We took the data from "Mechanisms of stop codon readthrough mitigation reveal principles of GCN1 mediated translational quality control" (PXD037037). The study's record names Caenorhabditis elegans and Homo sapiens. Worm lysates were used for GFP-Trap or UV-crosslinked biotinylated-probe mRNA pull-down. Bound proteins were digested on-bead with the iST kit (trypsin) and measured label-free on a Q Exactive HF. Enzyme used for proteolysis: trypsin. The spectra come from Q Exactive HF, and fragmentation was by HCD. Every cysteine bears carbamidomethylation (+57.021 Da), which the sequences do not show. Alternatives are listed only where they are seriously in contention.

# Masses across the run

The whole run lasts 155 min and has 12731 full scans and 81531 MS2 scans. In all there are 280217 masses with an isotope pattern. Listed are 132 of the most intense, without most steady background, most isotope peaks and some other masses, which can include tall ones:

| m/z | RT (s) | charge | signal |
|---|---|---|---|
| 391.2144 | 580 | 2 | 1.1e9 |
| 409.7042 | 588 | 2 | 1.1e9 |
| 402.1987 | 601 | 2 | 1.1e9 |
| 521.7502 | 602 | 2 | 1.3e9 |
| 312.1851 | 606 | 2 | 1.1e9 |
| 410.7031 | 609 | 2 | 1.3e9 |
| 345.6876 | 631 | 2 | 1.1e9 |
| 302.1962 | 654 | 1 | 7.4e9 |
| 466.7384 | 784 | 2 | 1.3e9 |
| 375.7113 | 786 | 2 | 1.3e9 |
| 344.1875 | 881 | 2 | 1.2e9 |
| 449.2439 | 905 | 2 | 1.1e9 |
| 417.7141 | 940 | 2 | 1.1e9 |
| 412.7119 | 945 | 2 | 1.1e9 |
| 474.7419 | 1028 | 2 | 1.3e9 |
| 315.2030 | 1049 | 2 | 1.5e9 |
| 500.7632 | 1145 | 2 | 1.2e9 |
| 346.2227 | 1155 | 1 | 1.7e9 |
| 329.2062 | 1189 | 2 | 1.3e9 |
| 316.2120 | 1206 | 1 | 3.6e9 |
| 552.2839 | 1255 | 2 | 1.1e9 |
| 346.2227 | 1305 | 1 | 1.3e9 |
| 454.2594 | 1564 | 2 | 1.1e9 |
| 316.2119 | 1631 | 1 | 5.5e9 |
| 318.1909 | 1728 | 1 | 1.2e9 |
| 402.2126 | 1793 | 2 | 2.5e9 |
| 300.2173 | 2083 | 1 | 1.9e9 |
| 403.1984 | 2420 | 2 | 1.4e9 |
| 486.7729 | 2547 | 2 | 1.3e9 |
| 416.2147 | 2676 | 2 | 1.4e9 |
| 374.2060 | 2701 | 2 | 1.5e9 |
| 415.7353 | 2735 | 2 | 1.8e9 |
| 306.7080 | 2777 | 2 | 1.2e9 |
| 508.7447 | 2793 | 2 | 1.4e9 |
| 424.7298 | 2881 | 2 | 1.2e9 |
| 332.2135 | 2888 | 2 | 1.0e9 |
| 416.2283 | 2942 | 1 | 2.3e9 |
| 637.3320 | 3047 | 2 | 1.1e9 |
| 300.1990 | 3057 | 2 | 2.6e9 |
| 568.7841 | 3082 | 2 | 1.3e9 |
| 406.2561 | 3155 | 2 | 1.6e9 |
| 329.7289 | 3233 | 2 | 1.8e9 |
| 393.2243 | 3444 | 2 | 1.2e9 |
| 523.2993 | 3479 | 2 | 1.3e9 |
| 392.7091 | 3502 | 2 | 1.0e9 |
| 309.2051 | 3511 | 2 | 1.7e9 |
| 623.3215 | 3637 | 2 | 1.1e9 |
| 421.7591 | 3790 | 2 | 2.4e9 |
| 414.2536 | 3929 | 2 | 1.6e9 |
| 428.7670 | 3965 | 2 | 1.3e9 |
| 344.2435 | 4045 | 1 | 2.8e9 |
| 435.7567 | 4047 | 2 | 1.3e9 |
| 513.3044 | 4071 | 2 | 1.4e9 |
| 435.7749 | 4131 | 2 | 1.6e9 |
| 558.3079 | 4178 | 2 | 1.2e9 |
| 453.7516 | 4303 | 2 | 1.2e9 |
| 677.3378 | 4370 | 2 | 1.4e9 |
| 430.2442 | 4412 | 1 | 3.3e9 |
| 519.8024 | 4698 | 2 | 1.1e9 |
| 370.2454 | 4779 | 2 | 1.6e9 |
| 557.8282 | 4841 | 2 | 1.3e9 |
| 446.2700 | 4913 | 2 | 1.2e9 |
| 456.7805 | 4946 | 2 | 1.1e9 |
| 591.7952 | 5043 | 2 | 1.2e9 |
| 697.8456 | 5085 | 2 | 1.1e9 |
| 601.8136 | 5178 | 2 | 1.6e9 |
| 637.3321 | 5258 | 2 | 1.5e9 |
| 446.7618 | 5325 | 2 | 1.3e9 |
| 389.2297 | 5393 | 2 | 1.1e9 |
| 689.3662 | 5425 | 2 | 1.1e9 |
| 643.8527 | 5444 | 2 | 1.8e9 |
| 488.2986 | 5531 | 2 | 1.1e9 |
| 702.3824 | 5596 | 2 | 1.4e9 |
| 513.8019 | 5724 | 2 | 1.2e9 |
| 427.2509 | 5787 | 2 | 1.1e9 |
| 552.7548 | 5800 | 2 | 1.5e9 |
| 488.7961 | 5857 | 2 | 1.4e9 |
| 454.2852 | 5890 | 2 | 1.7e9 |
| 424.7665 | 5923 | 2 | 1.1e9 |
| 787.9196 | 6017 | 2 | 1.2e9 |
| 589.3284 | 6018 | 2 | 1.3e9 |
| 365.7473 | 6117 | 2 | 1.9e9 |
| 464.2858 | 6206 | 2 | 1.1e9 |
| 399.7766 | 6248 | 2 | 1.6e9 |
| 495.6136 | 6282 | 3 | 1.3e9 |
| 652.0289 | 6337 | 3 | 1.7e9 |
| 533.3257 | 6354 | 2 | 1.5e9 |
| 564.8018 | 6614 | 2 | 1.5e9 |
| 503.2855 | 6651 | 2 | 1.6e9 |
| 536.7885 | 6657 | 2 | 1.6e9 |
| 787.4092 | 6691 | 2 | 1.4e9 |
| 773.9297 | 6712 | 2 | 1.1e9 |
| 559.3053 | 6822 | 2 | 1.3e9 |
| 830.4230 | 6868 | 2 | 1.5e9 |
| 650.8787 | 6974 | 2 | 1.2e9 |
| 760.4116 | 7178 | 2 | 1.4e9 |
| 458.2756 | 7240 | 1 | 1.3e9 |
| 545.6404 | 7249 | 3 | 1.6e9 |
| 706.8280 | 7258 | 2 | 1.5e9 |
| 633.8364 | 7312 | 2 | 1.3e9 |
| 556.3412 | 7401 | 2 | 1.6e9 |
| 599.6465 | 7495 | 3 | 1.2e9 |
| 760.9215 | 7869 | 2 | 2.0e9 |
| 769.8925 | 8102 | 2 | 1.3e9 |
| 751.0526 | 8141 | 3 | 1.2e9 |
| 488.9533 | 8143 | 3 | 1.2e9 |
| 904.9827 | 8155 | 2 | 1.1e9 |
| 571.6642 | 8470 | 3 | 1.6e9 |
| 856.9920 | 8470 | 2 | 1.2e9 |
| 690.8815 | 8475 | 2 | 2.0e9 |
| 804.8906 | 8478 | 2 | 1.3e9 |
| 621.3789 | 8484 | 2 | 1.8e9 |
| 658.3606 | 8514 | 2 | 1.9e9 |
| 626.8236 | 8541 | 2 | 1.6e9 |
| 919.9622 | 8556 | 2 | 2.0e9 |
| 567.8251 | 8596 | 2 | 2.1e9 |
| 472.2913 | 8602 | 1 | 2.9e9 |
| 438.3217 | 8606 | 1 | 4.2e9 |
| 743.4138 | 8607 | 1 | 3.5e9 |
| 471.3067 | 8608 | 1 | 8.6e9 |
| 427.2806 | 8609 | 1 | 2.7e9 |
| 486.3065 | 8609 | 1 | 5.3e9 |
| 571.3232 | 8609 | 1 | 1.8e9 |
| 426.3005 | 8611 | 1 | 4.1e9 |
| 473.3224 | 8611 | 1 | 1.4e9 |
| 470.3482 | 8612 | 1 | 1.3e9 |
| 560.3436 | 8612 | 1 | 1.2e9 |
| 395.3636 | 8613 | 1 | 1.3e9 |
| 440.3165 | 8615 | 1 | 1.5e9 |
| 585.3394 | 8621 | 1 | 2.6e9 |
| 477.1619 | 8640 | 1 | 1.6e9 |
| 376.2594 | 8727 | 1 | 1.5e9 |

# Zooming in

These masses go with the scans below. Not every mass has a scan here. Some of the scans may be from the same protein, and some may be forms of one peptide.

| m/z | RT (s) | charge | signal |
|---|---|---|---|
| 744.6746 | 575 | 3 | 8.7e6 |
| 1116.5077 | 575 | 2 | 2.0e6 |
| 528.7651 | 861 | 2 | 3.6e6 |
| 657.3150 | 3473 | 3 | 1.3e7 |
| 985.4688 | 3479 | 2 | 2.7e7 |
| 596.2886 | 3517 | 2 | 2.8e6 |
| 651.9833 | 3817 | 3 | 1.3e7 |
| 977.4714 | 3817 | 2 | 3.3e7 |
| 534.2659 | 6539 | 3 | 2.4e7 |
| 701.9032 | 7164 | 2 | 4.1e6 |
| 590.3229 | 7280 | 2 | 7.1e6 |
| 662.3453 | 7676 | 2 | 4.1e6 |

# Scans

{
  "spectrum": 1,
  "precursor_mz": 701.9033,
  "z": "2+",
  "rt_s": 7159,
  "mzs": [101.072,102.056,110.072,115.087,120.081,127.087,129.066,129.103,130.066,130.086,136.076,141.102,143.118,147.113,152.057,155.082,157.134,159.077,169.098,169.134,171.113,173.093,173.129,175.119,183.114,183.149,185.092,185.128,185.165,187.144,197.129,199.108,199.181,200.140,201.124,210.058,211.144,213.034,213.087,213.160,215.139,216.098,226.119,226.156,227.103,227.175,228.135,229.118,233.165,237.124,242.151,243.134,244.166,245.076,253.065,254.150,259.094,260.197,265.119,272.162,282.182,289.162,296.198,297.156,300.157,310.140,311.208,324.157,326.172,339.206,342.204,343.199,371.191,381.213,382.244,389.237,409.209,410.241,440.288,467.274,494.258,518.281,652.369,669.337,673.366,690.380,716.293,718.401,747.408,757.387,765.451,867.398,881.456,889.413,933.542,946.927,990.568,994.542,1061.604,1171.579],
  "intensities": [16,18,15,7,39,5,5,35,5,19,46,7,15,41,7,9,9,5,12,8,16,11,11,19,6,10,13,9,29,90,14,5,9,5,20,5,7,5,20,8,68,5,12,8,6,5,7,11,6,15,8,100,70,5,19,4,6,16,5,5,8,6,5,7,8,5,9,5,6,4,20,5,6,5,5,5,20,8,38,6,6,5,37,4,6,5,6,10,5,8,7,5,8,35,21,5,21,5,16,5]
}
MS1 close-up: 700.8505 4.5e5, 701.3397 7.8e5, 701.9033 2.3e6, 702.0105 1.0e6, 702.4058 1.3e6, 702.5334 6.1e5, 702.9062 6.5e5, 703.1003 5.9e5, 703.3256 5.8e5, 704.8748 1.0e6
Fragment assignments:
ion	m/z
y1	147.11
y2	244.17
y4	440.29
y6	652.37
y7	765.45
y9	933.54
y9(2+)	467.27
y10	990.57
y11	1061.60
b2	243.13
b3	342.20
y1-18	129.10
y1-17	130.09
y2-18	226.16
a2	215.14
internal-AGP	226.12
internal-VAG	228.14
internal-PAL	282.18
internal-AGPA	297.16
internal-EVA	300.16
internal-PDP	310.14
internal-LPD	326.17
internal-PDPV	409.21
imm(E)	102.06
Top hit: LEVAGPALPDPVPK
Match confidence: 99%
Source protein: THO complex subunit 2 (thoc-2, Q18033)

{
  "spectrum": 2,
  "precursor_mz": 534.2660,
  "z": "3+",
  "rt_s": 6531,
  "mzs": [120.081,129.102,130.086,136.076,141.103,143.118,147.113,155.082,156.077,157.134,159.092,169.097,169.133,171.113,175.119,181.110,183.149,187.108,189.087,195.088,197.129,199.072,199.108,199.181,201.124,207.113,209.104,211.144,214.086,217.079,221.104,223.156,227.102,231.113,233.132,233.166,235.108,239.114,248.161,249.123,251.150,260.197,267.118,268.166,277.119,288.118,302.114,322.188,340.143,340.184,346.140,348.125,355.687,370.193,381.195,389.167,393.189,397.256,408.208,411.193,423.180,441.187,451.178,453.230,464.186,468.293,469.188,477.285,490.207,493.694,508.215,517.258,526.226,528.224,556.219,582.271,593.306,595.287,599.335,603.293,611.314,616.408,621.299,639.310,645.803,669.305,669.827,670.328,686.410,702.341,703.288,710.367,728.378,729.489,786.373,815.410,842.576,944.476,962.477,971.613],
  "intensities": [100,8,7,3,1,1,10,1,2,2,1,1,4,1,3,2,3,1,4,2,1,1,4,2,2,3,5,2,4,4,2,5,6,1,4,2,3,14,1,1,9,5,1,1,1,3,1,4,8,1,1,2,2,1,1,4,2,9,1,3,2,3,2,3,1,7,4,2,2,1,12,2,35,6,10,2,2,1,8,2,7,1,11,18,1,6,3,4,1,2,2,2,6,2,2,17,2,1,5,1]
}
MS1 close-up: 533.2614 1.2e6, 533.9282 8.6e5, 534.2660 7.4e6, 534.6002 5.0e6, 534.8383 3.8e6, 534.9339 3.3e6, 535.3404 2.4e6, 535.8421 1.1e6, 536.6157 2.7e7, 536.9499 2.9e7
Fragment assignments:
ion	m/z
y1	147.11
y2	260.20
y3	397.26
y4	468.29
y5	599.34
y6	728.38
y7	815.41
y7(2+)	408.21
y8	962.48
b2	239.11
b5	526.23
b6	639.31
b7	786.37
y1-18	129.10
y1-17	130.09
y6-18	710.37
y6-18(2+)	355.69
b2-18	221.10
b4-18	393.19
b5-18	508.22
b6-18	621.30
a6	611.31
internal-AH-28	181.11
internal-FS-28	207.11
internal-AH	209.10
internal-HI-28	223.16
internal-FS	235.11
internal-HI	251.15
internal-TAD	288.12
internal-AHI	322.19
internal-MAH	340.14
internal-SEM	348.13
internal-TTAD	389.17
internal-MAHI	453.23
internal-EMAH	469.19
imm(F)	120.08
Top hit: HTTADIFSEMAHIK
Match confidence: 99%
Source protein: Nematode cuticle collagen N-terminal domain-containing protein (col-139, Q20282)

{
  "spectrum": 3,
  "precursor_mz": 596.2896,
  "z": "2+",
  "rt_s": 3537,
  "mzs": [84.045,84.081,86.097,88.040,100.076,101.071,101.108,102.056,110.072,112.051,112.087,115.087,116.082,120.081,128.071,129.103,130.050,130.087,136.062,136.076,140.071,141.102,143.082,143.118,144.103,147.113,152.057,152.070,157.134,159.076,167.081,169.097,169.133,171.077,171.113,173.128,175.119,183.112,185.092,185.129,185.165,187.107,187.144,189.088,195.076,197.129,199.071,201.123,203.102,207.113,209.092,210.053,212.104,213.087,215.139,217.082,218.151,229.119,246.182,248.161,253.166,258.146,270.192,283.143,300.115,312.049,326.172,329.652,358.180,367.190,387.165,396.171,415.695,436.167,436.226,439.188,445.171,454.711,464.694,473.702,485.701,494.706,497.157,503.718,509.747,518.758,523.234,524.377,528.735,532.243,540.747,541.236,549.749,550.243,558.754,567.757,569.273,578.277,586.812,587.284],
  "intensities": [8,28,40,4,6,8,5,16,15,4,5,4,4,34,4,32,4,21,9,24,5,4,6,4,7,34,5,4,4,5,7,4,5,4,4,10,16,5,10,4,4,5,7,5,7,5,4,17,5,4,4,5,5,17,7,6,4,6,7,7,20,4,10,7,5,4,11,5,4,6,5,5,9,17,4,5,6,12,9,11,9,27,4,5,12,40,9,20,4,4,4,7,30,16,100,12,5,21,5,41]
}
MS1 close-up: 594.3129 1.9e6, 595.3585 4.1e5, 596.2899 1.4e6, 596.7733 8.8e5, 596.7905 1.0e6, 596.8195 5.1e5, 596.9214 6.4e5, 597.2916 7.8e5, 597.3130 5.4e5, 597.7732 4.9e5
Fragment assignments: -
Top hit: unidentified

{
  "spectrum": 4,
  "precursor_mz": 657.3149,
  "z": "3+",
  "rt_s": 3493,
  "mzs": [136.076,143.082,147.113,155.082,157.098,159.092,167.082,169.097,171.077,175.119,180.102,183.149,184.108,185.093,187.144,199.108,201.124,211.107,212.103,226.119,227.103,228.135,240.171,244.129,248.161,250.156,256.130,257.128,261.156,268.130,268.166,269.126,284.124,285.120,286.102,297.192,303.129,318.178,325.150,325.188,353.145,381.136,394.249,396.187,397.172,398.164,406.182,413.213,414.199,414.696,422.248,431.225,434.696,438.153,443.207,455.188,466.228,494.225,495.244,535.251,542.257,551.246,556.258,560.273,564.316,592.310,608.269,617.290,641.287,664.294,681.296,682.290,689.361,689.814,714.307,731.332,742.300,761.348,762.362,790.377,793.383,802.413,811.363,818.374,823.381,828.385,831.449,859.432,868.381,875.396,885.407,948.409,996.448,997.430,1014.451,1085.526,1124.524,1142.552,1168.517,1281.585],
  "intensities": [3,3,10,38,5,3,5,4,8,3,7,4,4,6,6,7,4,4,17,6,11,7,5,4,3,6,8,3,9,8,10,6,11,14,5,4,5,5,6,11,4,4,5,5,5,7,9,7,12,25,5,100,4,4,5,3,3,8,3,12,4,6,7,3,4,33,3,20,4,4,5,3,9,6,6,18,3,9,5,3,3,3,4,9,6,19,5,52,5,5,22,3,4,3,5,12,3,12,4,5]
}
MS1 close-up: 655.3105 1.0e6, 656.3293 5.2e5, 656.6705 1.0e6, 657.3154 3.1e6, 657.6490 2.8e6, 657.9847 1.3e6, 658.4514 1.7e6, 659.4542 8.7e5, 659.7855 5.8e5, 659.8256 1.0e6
Fragment assignments:
ion	m/z
y1	147.11
y2	261.16
y3	318.18
y4	431.23
y5	560.27
y6	617.29
y7	731.33
y8	828.39
y8(2+)	414.70
y9	885.41
y9(2+)	443.21
y10	1014.45
y11(2+)	556.26
y12	1168.52
y13	1281.59
y13(2+)	641.29
y14(2+)	689.81
y17(2+)	823.38
b2	155.08
b3	268.17
b4	325.19
b7	592.31
b8	689.36
b9	802.41
b10	859.43
b12	1085.53
b13	1142.55
y2-17	244.13
y4-18	413.21
y4-17	414.20
y5-18	542.26
y7-17	714.31
y8-17	811.36
y8-17(2+)	406.18
y9-17	868.38
y9-17(2+)	434.70
y10-18	996.45
y10-17	997.43
y14-17(2+)	681.30
b3-18	250.16
a3	240.17
a4	297.19
a7	564.32
internal-P(+15.99)G-28	143.08
internal-P(+15.99)G	171.08
internal-PN-28	184.11
internal-PE-28	199.11
internal-PP(+15.99)	211.11
internal-PN	212.10
internal-PE	227.10
internal-GPP(+15.99)	268.13
internal-GPN	269.13
internal-GPE	284.12
internal-P(+15.99)GN	285.12
internal-GPP(+15.99)G	325.15
internal-P(+15.99)GPE	397.17
internal-PP(+15.99)GPE	494.23
internal-PP(+15.99)GPP(+15.99)G	535.25
internal-PP(+15.99)GPEG	551.25
Top hit: GPLGPP(+15.99)GPP(+15.99)GPEGPNGEP(+15.99)GNK
Match confidence: 70%
Source protein: Nematode cuticle collagen N-terminal domain-containing protein (col-124, Q9NAR3), if the peptide is right

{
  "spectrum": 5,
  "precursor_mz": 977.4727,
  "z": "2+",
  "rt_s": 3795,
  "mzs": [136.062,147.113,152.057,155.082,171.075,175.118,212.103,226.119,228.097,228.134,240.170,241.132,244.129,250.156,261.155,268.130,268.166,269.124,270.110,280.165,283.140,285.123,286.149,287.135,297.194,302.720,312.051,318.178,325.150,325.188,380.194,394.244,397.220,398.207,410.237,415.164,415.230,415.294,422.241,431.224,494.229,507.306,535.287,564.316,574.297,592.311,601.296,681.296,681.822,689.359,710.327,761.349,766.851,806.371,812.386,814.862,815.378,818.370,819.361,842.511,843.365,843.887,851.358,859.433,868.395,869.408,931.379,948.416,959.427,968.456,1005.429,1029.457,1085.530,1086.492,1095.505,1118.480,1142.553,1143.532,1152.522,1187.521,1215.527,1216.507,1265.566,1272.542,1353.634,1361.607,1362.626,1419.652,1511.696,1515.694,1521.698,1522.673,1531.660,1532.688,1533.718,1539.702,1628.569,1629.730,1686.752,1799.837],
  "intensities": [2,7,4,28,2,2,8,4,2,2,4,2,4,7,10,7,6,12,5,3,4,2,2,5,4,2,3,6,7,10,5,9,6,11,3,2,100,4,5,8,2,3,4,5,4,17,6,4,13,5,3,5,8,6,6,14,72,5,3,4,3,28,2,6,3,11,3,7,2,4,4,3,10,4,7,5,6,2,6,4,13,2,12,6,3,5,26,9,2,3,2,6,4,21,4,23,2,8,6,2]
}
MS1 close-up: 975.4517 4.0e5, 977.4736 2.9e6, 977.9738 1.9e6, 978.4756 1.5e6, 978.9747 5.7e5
Fragment assignments:
ion	m/z
y1	147.11
y2	261.16
y3	318.18
y4	415.23
y6	601.30
y8	812.39
y9	869.41
y11	1095.51
y12	1152.52
y13	1265.57
y14	1362.63
y14(2+)	681.82
y15	1419.65
y15(2+)	710.33
y16	1532.69
y16(2+)	766.85
y17	1629.73
y17(2+)	815.38
y18	1686.75
y18(2+)	843.89
y19	1799.84
b2	155.08
b3	268.17
b4	325.19
b5	422.24
b6	535.29
b7	592.31
b8	689.36
b10	859.43
b12	1085.53
b13	1142.55
b15	1353.63
b17	1539.70
y2-17	244.13
y4-18	397.22
y4-17	398.21
y16-17	1515.69
y17-18(2+)	806.37
b3-18	250.16
b7-18	574.30
b17-18	1521.70
b17-17	1522.67
a3	240.17
a4	297.19
a5	394.24
a7	564.32
precursor-18(2+)	968.46
internal-P(+15.99)G	171.08
internal-PN	212.10
internal-GPP(+15.99)	268.13
internal-GPN	269.12
internal-GPP(+15.99)G	325.15
Top hit: GPLGPP(+15.99)GPP(+15.99)GPEGPNGEPGNK
Match confidence: 90%
Source protein: Nematode cuticle collagen N-terminal domain-containing protein (col-124, Q9NAR3)

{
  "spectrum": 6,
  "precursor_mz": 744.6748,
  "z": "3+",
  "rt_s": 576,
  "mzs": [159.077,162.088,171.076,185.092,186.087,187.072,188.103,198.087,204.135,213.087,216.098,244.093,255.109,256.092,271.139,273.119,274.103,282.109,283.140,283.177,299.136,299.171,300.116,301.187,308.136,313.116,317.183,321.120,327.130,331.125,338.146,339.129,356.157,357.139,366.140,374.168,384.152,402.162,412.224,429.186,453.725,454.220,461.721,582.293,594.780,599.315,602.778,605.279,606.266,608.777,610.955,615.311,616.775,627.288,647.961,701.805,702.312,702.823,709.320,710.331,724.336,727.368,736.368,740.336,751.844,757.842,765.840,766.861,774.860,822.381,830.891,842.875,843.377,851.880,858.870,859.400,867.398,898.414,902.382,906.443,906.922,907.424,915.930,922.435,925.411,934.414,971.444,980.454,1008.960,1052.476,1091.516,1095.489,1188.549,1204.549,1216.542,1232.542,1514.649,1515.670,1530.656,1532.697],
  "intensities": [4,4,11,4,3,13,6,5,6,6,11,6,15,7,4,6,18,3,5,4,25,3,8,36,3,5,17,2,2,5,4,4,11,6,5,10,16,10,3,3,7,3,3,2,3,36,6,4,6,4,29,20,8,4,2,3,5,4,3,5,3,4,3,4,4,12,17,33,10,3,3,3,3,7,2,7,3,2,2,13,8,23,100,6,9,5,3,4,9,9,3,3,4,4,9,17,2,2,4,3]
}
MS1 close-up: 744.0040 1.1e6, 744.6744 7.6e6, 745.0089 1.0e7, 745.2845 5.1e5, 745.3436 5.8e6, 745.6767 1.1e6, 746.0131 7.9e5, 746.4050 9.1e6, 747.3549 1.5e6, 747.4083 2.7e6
Fragment assignments:
ion	m/z
y2	204.14
y3	301.19
y6	599.32
y7	736.37
y9	906.44
y9(2+)	453.73
y11	1091.52
y14(2+)	710.33
y15(2+)	766.86
y16(2+)	830.89
y17(2+)	859.40
y18(2+)	915.93
y19(2+)	980.45
y20(2+)	1008.96
y21(2+)	1052.48
b3	216.10
b4	273.12
b5	402.16
b19(2+)	902.38
y3-18	283.18
y4-17	412.22
y6-17	582.29
y12-18	1188.55
y12-18(2+)	594.78
y16-17(2+)	822.38
y18-18(2+)	906.92
y18-17(2+)	907.42
y19-18(2+)	971.44
b3-18	198.09
b4-18	255.11
b5-18	384.15
a3	188.10
a5	374.17
internal-AS	159.08
internal-P(+15.99)G	171.08
internal-GQ	186.09
internal-GE	187.07
internal-SGE-18	256.09
internal-SGE	274.10
internal-GQP	283.14
internal-P(+15.99)GQ	299.14
internal-P(+15.99)GH	308.14
internal-GQP(+15.99)G	356.16
internal-GEP(+15.99)G	357.14
internal-P(+15.99)GHP(+15.99)GQ	606.27
internal-P(+15.99)GRDGQ	627.29
Top hit: GASGEP(+15.99)GQP(+15.99)GRDGQP(+15.99)GHP(+15.99)GQPGK
Match confidence: 70%
Source protein: Nematode cuticle collagen N-terminal domain-containing protein (col-124, Q9NAR3), if the peptide is right

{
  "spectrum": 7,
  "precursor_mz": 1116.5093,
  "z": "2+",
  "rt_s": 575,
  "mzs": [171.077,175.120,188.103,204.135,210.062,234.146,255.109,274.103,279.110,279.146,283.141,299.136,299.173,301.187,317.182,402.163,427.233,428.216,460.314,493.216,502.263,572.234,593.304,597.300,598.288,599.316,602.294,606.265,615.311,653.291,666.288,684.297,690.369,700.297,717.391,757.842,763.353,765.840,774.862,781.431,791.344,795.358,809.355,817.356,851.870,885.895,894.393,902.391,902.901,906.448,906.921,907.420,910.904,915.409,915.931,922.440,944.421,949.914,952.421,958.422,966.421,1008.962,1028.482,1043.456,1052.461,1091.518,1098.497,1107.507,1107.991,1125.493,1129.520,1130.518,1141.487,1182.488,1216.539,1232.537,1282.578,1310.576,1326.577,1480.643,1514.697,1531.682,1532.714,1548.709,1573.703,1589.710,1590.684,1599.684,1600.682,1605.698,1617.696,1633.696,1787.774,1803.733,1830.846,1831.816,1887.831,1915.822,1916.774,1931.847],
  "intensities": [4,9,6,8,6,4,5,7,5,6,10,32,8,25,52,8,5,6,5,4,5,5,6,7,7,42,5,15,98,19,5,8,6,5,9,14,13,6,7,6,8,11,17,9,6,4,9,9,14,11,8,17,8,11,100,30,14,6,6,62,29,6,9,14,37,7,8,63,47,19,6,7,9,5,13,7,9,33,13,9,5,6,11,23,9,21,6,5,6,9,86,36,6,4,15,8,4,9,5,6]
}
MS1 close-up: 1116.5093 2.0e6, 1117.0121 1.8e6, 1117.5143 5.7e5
Fragment assignments:
ion	m/z
y2	204.14
y3	317.18
y5	502.26
y6	615.31
y9	922.44
y15	1548.71
y15(2+)	774.86
y18	1830.85
y18(2+)	915.93
y20(2+)	1008.96
b5	402.16
b8	684.30
b12	1125.49
b14	1310.58
b16	1480.64
b17	1617.70
b17(2+)	809.36
b19	1787.77
b19(2+)	894.39
b20	1915.82
b20(2+)	958.42
b22(2+)	1043.46
y3-18	299.17
y4-18	427.23
y4-17	428.22
y6-17	598.29
y15-17	1531.68
y18-18(2+)	906.92
y18-17(2+)	907.42
b4-18	255.11
b8-18	666.29
b17-18	1599.68
b17-17	1600.68
b20-17(2+)	949.91
a3	188.10
a14	1282.58
a17	1589.71
a20	1887.83
precursor-17(2+)	1107.99
internal-P(+15.99)G	171.08
internal-SGE	274.10
internal-PGQ	283.14
internal-GQP(+15.99)	299.14
internal-P(+15.99)GHP(+15.99)GQ	606.27
Top hit: GASGEPGQP(+15.99)GRDGQP(+15.99)GHP(+15.99)GQP(+15.99)GK
Match confidence: 70%
Source protein: Nematode cuticle collagen N-terminal domain-containing protein (col-124, Q9NAR3), if the peptide is right

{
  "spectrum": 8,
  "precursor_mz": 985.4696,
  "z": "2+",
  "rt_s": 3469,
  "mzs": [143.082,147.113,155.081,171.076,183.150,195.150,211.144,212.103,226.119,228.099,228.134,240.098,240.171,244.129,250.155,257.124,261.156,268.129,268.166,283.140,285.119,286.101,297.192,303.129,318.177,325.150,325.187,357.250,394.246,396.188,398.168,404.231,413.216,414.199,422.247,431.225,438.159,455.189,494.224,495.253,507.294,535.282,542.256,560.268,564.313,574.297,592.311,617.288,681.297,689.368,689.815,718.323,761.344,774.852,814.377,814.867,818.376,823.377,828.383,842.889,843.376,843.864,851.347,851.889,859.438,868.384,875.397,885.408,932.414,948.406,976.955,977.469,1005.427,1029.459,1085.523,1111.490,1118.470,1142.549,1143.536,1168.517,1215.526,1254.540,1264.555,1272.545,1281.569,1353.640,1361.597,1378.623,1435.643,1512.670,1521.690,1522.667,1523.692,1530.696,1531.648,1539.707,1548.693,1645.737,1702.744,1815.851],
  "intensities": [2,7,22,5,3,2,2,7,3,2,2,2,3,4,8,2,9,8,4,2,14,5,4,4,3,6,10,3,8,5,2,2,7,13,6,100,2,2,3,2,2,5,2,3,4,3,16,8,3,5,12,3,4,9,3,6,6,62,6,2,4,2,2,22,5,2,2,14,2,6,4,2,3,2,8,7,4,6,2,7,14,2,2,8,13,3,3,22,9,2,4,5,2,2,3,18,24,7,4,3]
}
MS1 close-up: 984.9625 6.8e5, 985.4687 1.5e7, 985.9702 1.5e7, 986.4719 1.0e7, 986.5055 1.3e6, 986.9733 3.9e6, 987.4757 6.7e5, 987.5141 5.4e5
Compared with scan 5, the neutral mass is about 15.99 Da heavier. The peaks in common include that scan's b10, b12, b13, b15, b17, y1, y2 and y3. Moved by the same mass: scan 5's y4 to 431.23, y6 to 617.29, y8 to 828.38, y9 to 885.41, y11 to 1111.49.
Fragment assignments:
ion	m/z
y1	147.11
y2	261.16
y3	318.18
y4	431.23
y5	560.27
y6	617.29
y8	828.38
y9	885.41
y11	1111.49
y12	1168.52
y13	1281.57
y14	1378.62
y14(2+)	689.82
y15	1435.64
y15(2+)	718.32
y16	1548.69
y16(2+)	774.85
y17	1645.74
y17(2+)	823.38
y18(2+)	851.89
y19	1815.85
b2	155.08
b3	268.17
b4	325.19
b6	535.28
b7	592.31
b8	689.37
b10	859.44
b12	1085.52
b13	1142.55
b15	1353.64
b17	1539.71
y2-17	244.13
y4-18	413.22
y4-17	414.20
y5-18	542.26
y9-17	868.38
y13-17	1264.56
y14-17	1361.60
y14-17(2+)	681.30
y16-18	1530.70
y17-18(2+)	814.38
y17-17(2+)	814.87
y18-18(2+)	842.89
y18-17(2+)	843.38
b3-18	250.16
b5-18	404.23
b7-18	574.30
b17-18	1521.69
b17-17	1522.67
a3	240.17
a4	297.19
a6	507.29
a7	564.31
precursor-17(2+)	976.96
internal-P(+15.99)G-28	143.08
internal-P(+15.99)G	171.08
internal-PL-28	183.15
internal-PL	211.14
internal-PN	212.10
internal-GPP(+15.99)	268.13
internal-P(+15.99)GN	285.12
internal-GPP(+15.99)G	325.15
internal-EGPN	398.17
internal-PP(+15.99)GPE	494.22
Top hit: GPLGPP(+15.99)GPP(+15.99)GPEGPNGEP(+15.99)GNK
Match confidence: 90%
Source protein: Nematode cuticle collagen N-terminal domain-containing protein (col-124, Q9NAR3)

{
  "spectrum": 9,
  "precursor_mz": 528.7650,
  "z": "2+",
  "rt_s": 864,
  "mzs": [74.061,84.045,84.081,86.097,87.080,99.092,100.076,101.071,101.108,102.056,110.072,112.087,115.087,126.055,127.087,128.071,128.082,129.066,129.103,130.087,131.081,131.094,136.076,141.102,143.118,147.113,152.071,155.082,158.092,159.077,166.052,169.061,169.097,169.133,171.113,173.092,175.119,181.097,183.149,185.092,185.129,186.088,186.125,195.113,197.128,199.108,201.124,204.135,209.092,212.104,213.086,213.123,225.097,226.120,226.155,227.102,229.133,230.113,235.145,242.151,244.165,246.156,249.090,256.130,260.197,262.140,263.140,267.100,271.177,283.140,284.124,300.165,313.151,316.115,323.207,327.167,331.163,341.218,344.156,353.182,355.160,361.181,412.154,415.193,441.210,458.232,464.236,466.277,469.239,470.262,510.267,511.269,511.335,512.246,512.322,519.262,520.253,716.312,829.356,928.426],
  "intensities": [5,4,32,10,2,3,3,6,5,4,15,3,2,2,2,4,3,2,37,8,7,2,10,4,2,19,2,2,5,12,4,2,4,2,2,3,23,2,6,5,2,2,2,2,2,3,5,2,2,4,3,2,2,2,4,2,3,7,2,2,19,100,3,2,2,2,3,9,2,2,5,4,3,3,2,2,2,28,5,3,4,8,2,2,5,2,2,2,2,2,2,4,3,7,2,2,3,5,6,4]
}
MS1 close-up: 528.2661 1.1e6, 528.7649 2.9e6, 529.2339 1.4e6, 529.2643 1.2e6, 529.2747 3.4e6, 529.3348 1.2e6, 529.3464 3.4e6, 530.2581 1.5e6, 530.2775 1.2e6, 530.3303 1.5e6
Fragment assignments:
ion	m/z
y1	147.11
y2	244.17
y3	341.22
y4	470.26
y7	829.36
y8	928.43
b6	716.31
y1-18	129.10
y1-17	130.09
y2-18	226.16
y3-18	323.21
a1	101.11
precursor-17(2+)	520.25
imm(E-18)	84.05
imm(K-17)	84.08
imm(E)	102.06
Top hit: KVDDEEPPK
Match confidence: 99%
Source protein: DNA-directed RNA polymerase subunit (rpoa-1, G5ED21)

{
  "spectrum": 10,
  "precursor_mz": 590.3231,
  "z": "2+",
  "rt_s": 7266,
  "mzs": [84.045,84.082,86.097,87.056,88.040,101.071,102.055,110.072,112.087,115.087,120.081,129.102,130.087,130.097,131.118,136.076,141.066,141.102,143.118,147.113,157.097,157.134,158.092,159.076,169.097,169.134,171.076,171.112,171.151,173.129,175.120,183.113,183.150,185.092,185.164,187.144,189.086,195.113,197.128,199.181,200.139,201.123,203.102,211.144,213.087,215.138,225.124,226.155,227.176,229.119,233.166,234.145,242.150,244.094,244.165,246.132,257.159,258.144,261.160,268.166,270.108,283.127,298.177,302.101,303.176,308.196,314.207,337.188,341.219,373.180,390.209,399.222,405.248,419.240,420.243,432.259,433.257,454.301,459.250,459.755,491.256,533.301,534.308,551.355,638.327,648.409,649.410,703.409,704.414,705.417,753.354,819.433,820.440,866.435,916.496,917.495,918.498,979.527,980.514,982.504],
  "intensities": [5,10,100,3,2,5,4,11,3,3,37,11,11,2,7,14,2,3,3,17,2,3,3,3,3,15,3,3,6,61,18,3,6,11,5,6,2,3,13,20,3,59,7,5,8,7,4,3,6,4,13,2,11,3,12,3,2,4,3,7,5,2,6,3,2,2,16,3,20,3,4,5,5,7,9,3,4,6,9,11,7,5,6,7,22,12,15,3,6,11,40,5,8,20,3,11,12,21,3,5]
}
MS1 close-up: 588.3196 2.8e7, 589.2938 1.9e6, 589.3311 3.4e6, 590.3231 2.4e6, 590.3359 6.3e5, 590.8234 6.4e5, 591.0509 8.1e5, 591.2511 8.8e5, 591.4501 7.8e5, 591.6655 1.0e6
Fragment assignments:
ion	m/z
y1	175.12
y3	303.18
y4	390.21
y5	491.26
y5(2+)	246.13
y6	638.33
y7	753.35
y8	866.44
y9	979.53
b2	201.12
b3	314.21
y1-17	158.09
y4-17	373.18
b2-18	183.11
a2	173.13
internal-TS-18	171.08
internal-TS	189.09
internal-IL-28	199.18
internal-IL	227.18
internal-ID	229.12
imm(L/I)	86.10
imm(D)	88.04
imm(R-17)	112.09
imm(F)	120.08
Top hit: SILIDFTSGAR
Match confidence: 99%
Source protein: DNA-directed RNA polymerase subunit (rpoa-1, G5ED21)

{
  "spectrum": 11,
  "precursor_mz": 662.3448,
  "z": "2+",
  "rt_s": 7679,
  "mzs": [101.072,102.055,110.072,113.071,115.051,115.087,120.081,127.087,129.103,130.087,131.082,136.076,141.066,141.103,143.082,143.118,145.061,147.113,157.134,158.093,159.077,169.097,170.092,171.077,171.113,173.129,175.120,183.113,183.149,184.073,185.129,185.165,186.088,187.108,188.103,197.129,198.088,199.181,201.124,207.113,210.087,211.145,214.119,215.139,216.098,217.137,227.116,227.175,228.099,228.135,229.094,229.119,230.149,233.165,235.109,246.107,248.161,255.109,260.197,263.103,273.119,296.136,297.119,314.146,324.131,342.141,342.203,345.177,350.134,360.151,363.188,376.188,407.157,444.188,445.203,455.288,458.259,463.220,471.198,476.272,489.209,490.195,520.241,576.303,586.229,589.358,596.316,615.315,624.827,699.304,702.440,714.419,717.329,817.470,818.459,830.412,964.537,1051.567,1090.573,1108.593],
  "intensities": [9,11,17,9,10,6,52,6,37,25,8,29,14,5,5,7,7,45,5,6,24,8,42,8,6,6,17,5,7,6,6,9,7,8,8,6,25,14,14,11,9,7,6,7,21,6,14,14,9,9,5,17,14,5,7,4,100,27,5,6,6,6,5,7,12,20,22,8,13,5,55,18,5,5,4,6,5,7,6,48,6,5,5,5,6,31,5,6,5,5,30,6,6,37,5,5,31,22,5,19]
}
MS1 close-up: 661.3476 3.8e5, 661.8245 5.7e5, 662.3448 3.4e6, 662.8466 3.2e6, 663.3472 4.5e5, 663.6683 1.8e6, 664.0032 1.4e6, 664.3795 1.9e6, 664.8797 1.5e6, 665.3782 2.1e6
Fragment assignments:
ion	m/z
y1	147.11
y2	248.16
y3	363.19
y4	476.27
y5	589.36
y6	702.44
y7	817.47
y8	964.54
y9	1051.57
y10	1108.59
b2	115.05
b3	216.10
b4	273.12
b5	360.15
y1-18	129.10
y1-17	130.09
y2-18	230.15
y3-18	345.18
y4-18	458.26
y10-18	1090.57
y11-18(2+)	596.32
y12-18(2+)	624.83
b3-18	198.09
b4-18	255.11
b5-18	342.14
b6-18	489.21
b9-18	830.41
a3	188.10
internal-GT-28	131.08
internal-GT-18	141.07
internal-GS	145.06
internal-GT	159.08
internal-LL-28	199.18
internal-DL-28	201.12
internal-SF-28	207.11
internal-LL	227.18
internal-TGS-18	228.10
internal-DL	229.12
internal-SF	235.11
internal-TGS	246.11
internal-FD	263.10
internal-DLL	342.20
internal-SFD	350.13
internal-FDL	376.19
internal-GSFD	407.16
internal-DLLL	455.29
internal-SFDL	463.22
imm(F)	120.08
Top hit: GGTGSFDLLLDTK
Match confidence: 99%
Source protein: DNA-directed RNA polymerase subunit (rpoa-1, G5ED21)

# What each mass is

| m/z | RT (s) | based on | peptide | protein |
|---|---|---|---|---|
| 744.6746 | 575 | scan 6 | GASGEP(+15.99)GQP(+15.99)GRDGQP(+15.99)GHP(+15.99)GQPGK (uncertain) | col-124, if the peptide is right |
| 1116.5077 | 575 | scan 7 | GASGEPGQP(+15.99)GRDGQP(+15.99)GHP(+15.99)GQP(+15.99)GK (uncertain) | col-124, if the peptide is right |
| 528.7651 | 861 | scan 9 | KVDDEEPPK | rpoa-1 |
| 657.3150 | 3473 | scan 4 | GPLGPP(+15.99)GPP(+15.99)GPEGPNGEP(+15.99)GNK (uncertain) | col-124, if the peptide is right |
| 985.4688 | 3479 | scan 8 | GPLGPP(+15.99)GPP(+15.99)GPEGPNGEP(+15.99)GNK | col-124 |
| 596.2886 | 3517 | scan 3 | unknown | - |
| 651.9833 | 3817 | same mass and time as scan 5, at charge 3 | GPLGPP(+15.99)GPP(+15.99)GPEGPNGEPGNK | col-124 |
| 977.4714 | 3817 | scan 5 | GPLGPP(+15.99)GPP(+15.99)GPEGPNGEPGNK | col-124 |
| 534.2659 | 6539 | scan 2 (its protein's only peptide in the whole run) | HTTADIFSEMAHIK | col-139 (rests on one peptide) |
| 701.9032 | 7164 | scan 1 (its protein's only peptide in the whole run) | LEVAGPALPDPVPK | thoc-2 (rests on one peptide) |
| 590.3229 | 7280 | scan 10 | SILIDFTSGAR | rpoa-1 |
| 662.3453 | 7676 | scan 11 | GGTGSFDLLLDTK | rpoa-1 |

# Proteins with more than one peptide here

- Scans 9, 10 and 11: 3 peptides of DNA-directed RNA polymerase subunit (rpoa-1, G5ED21). These scans cover residues 234-244, 1205-1213 and 1703-1715 of its 1737 residues.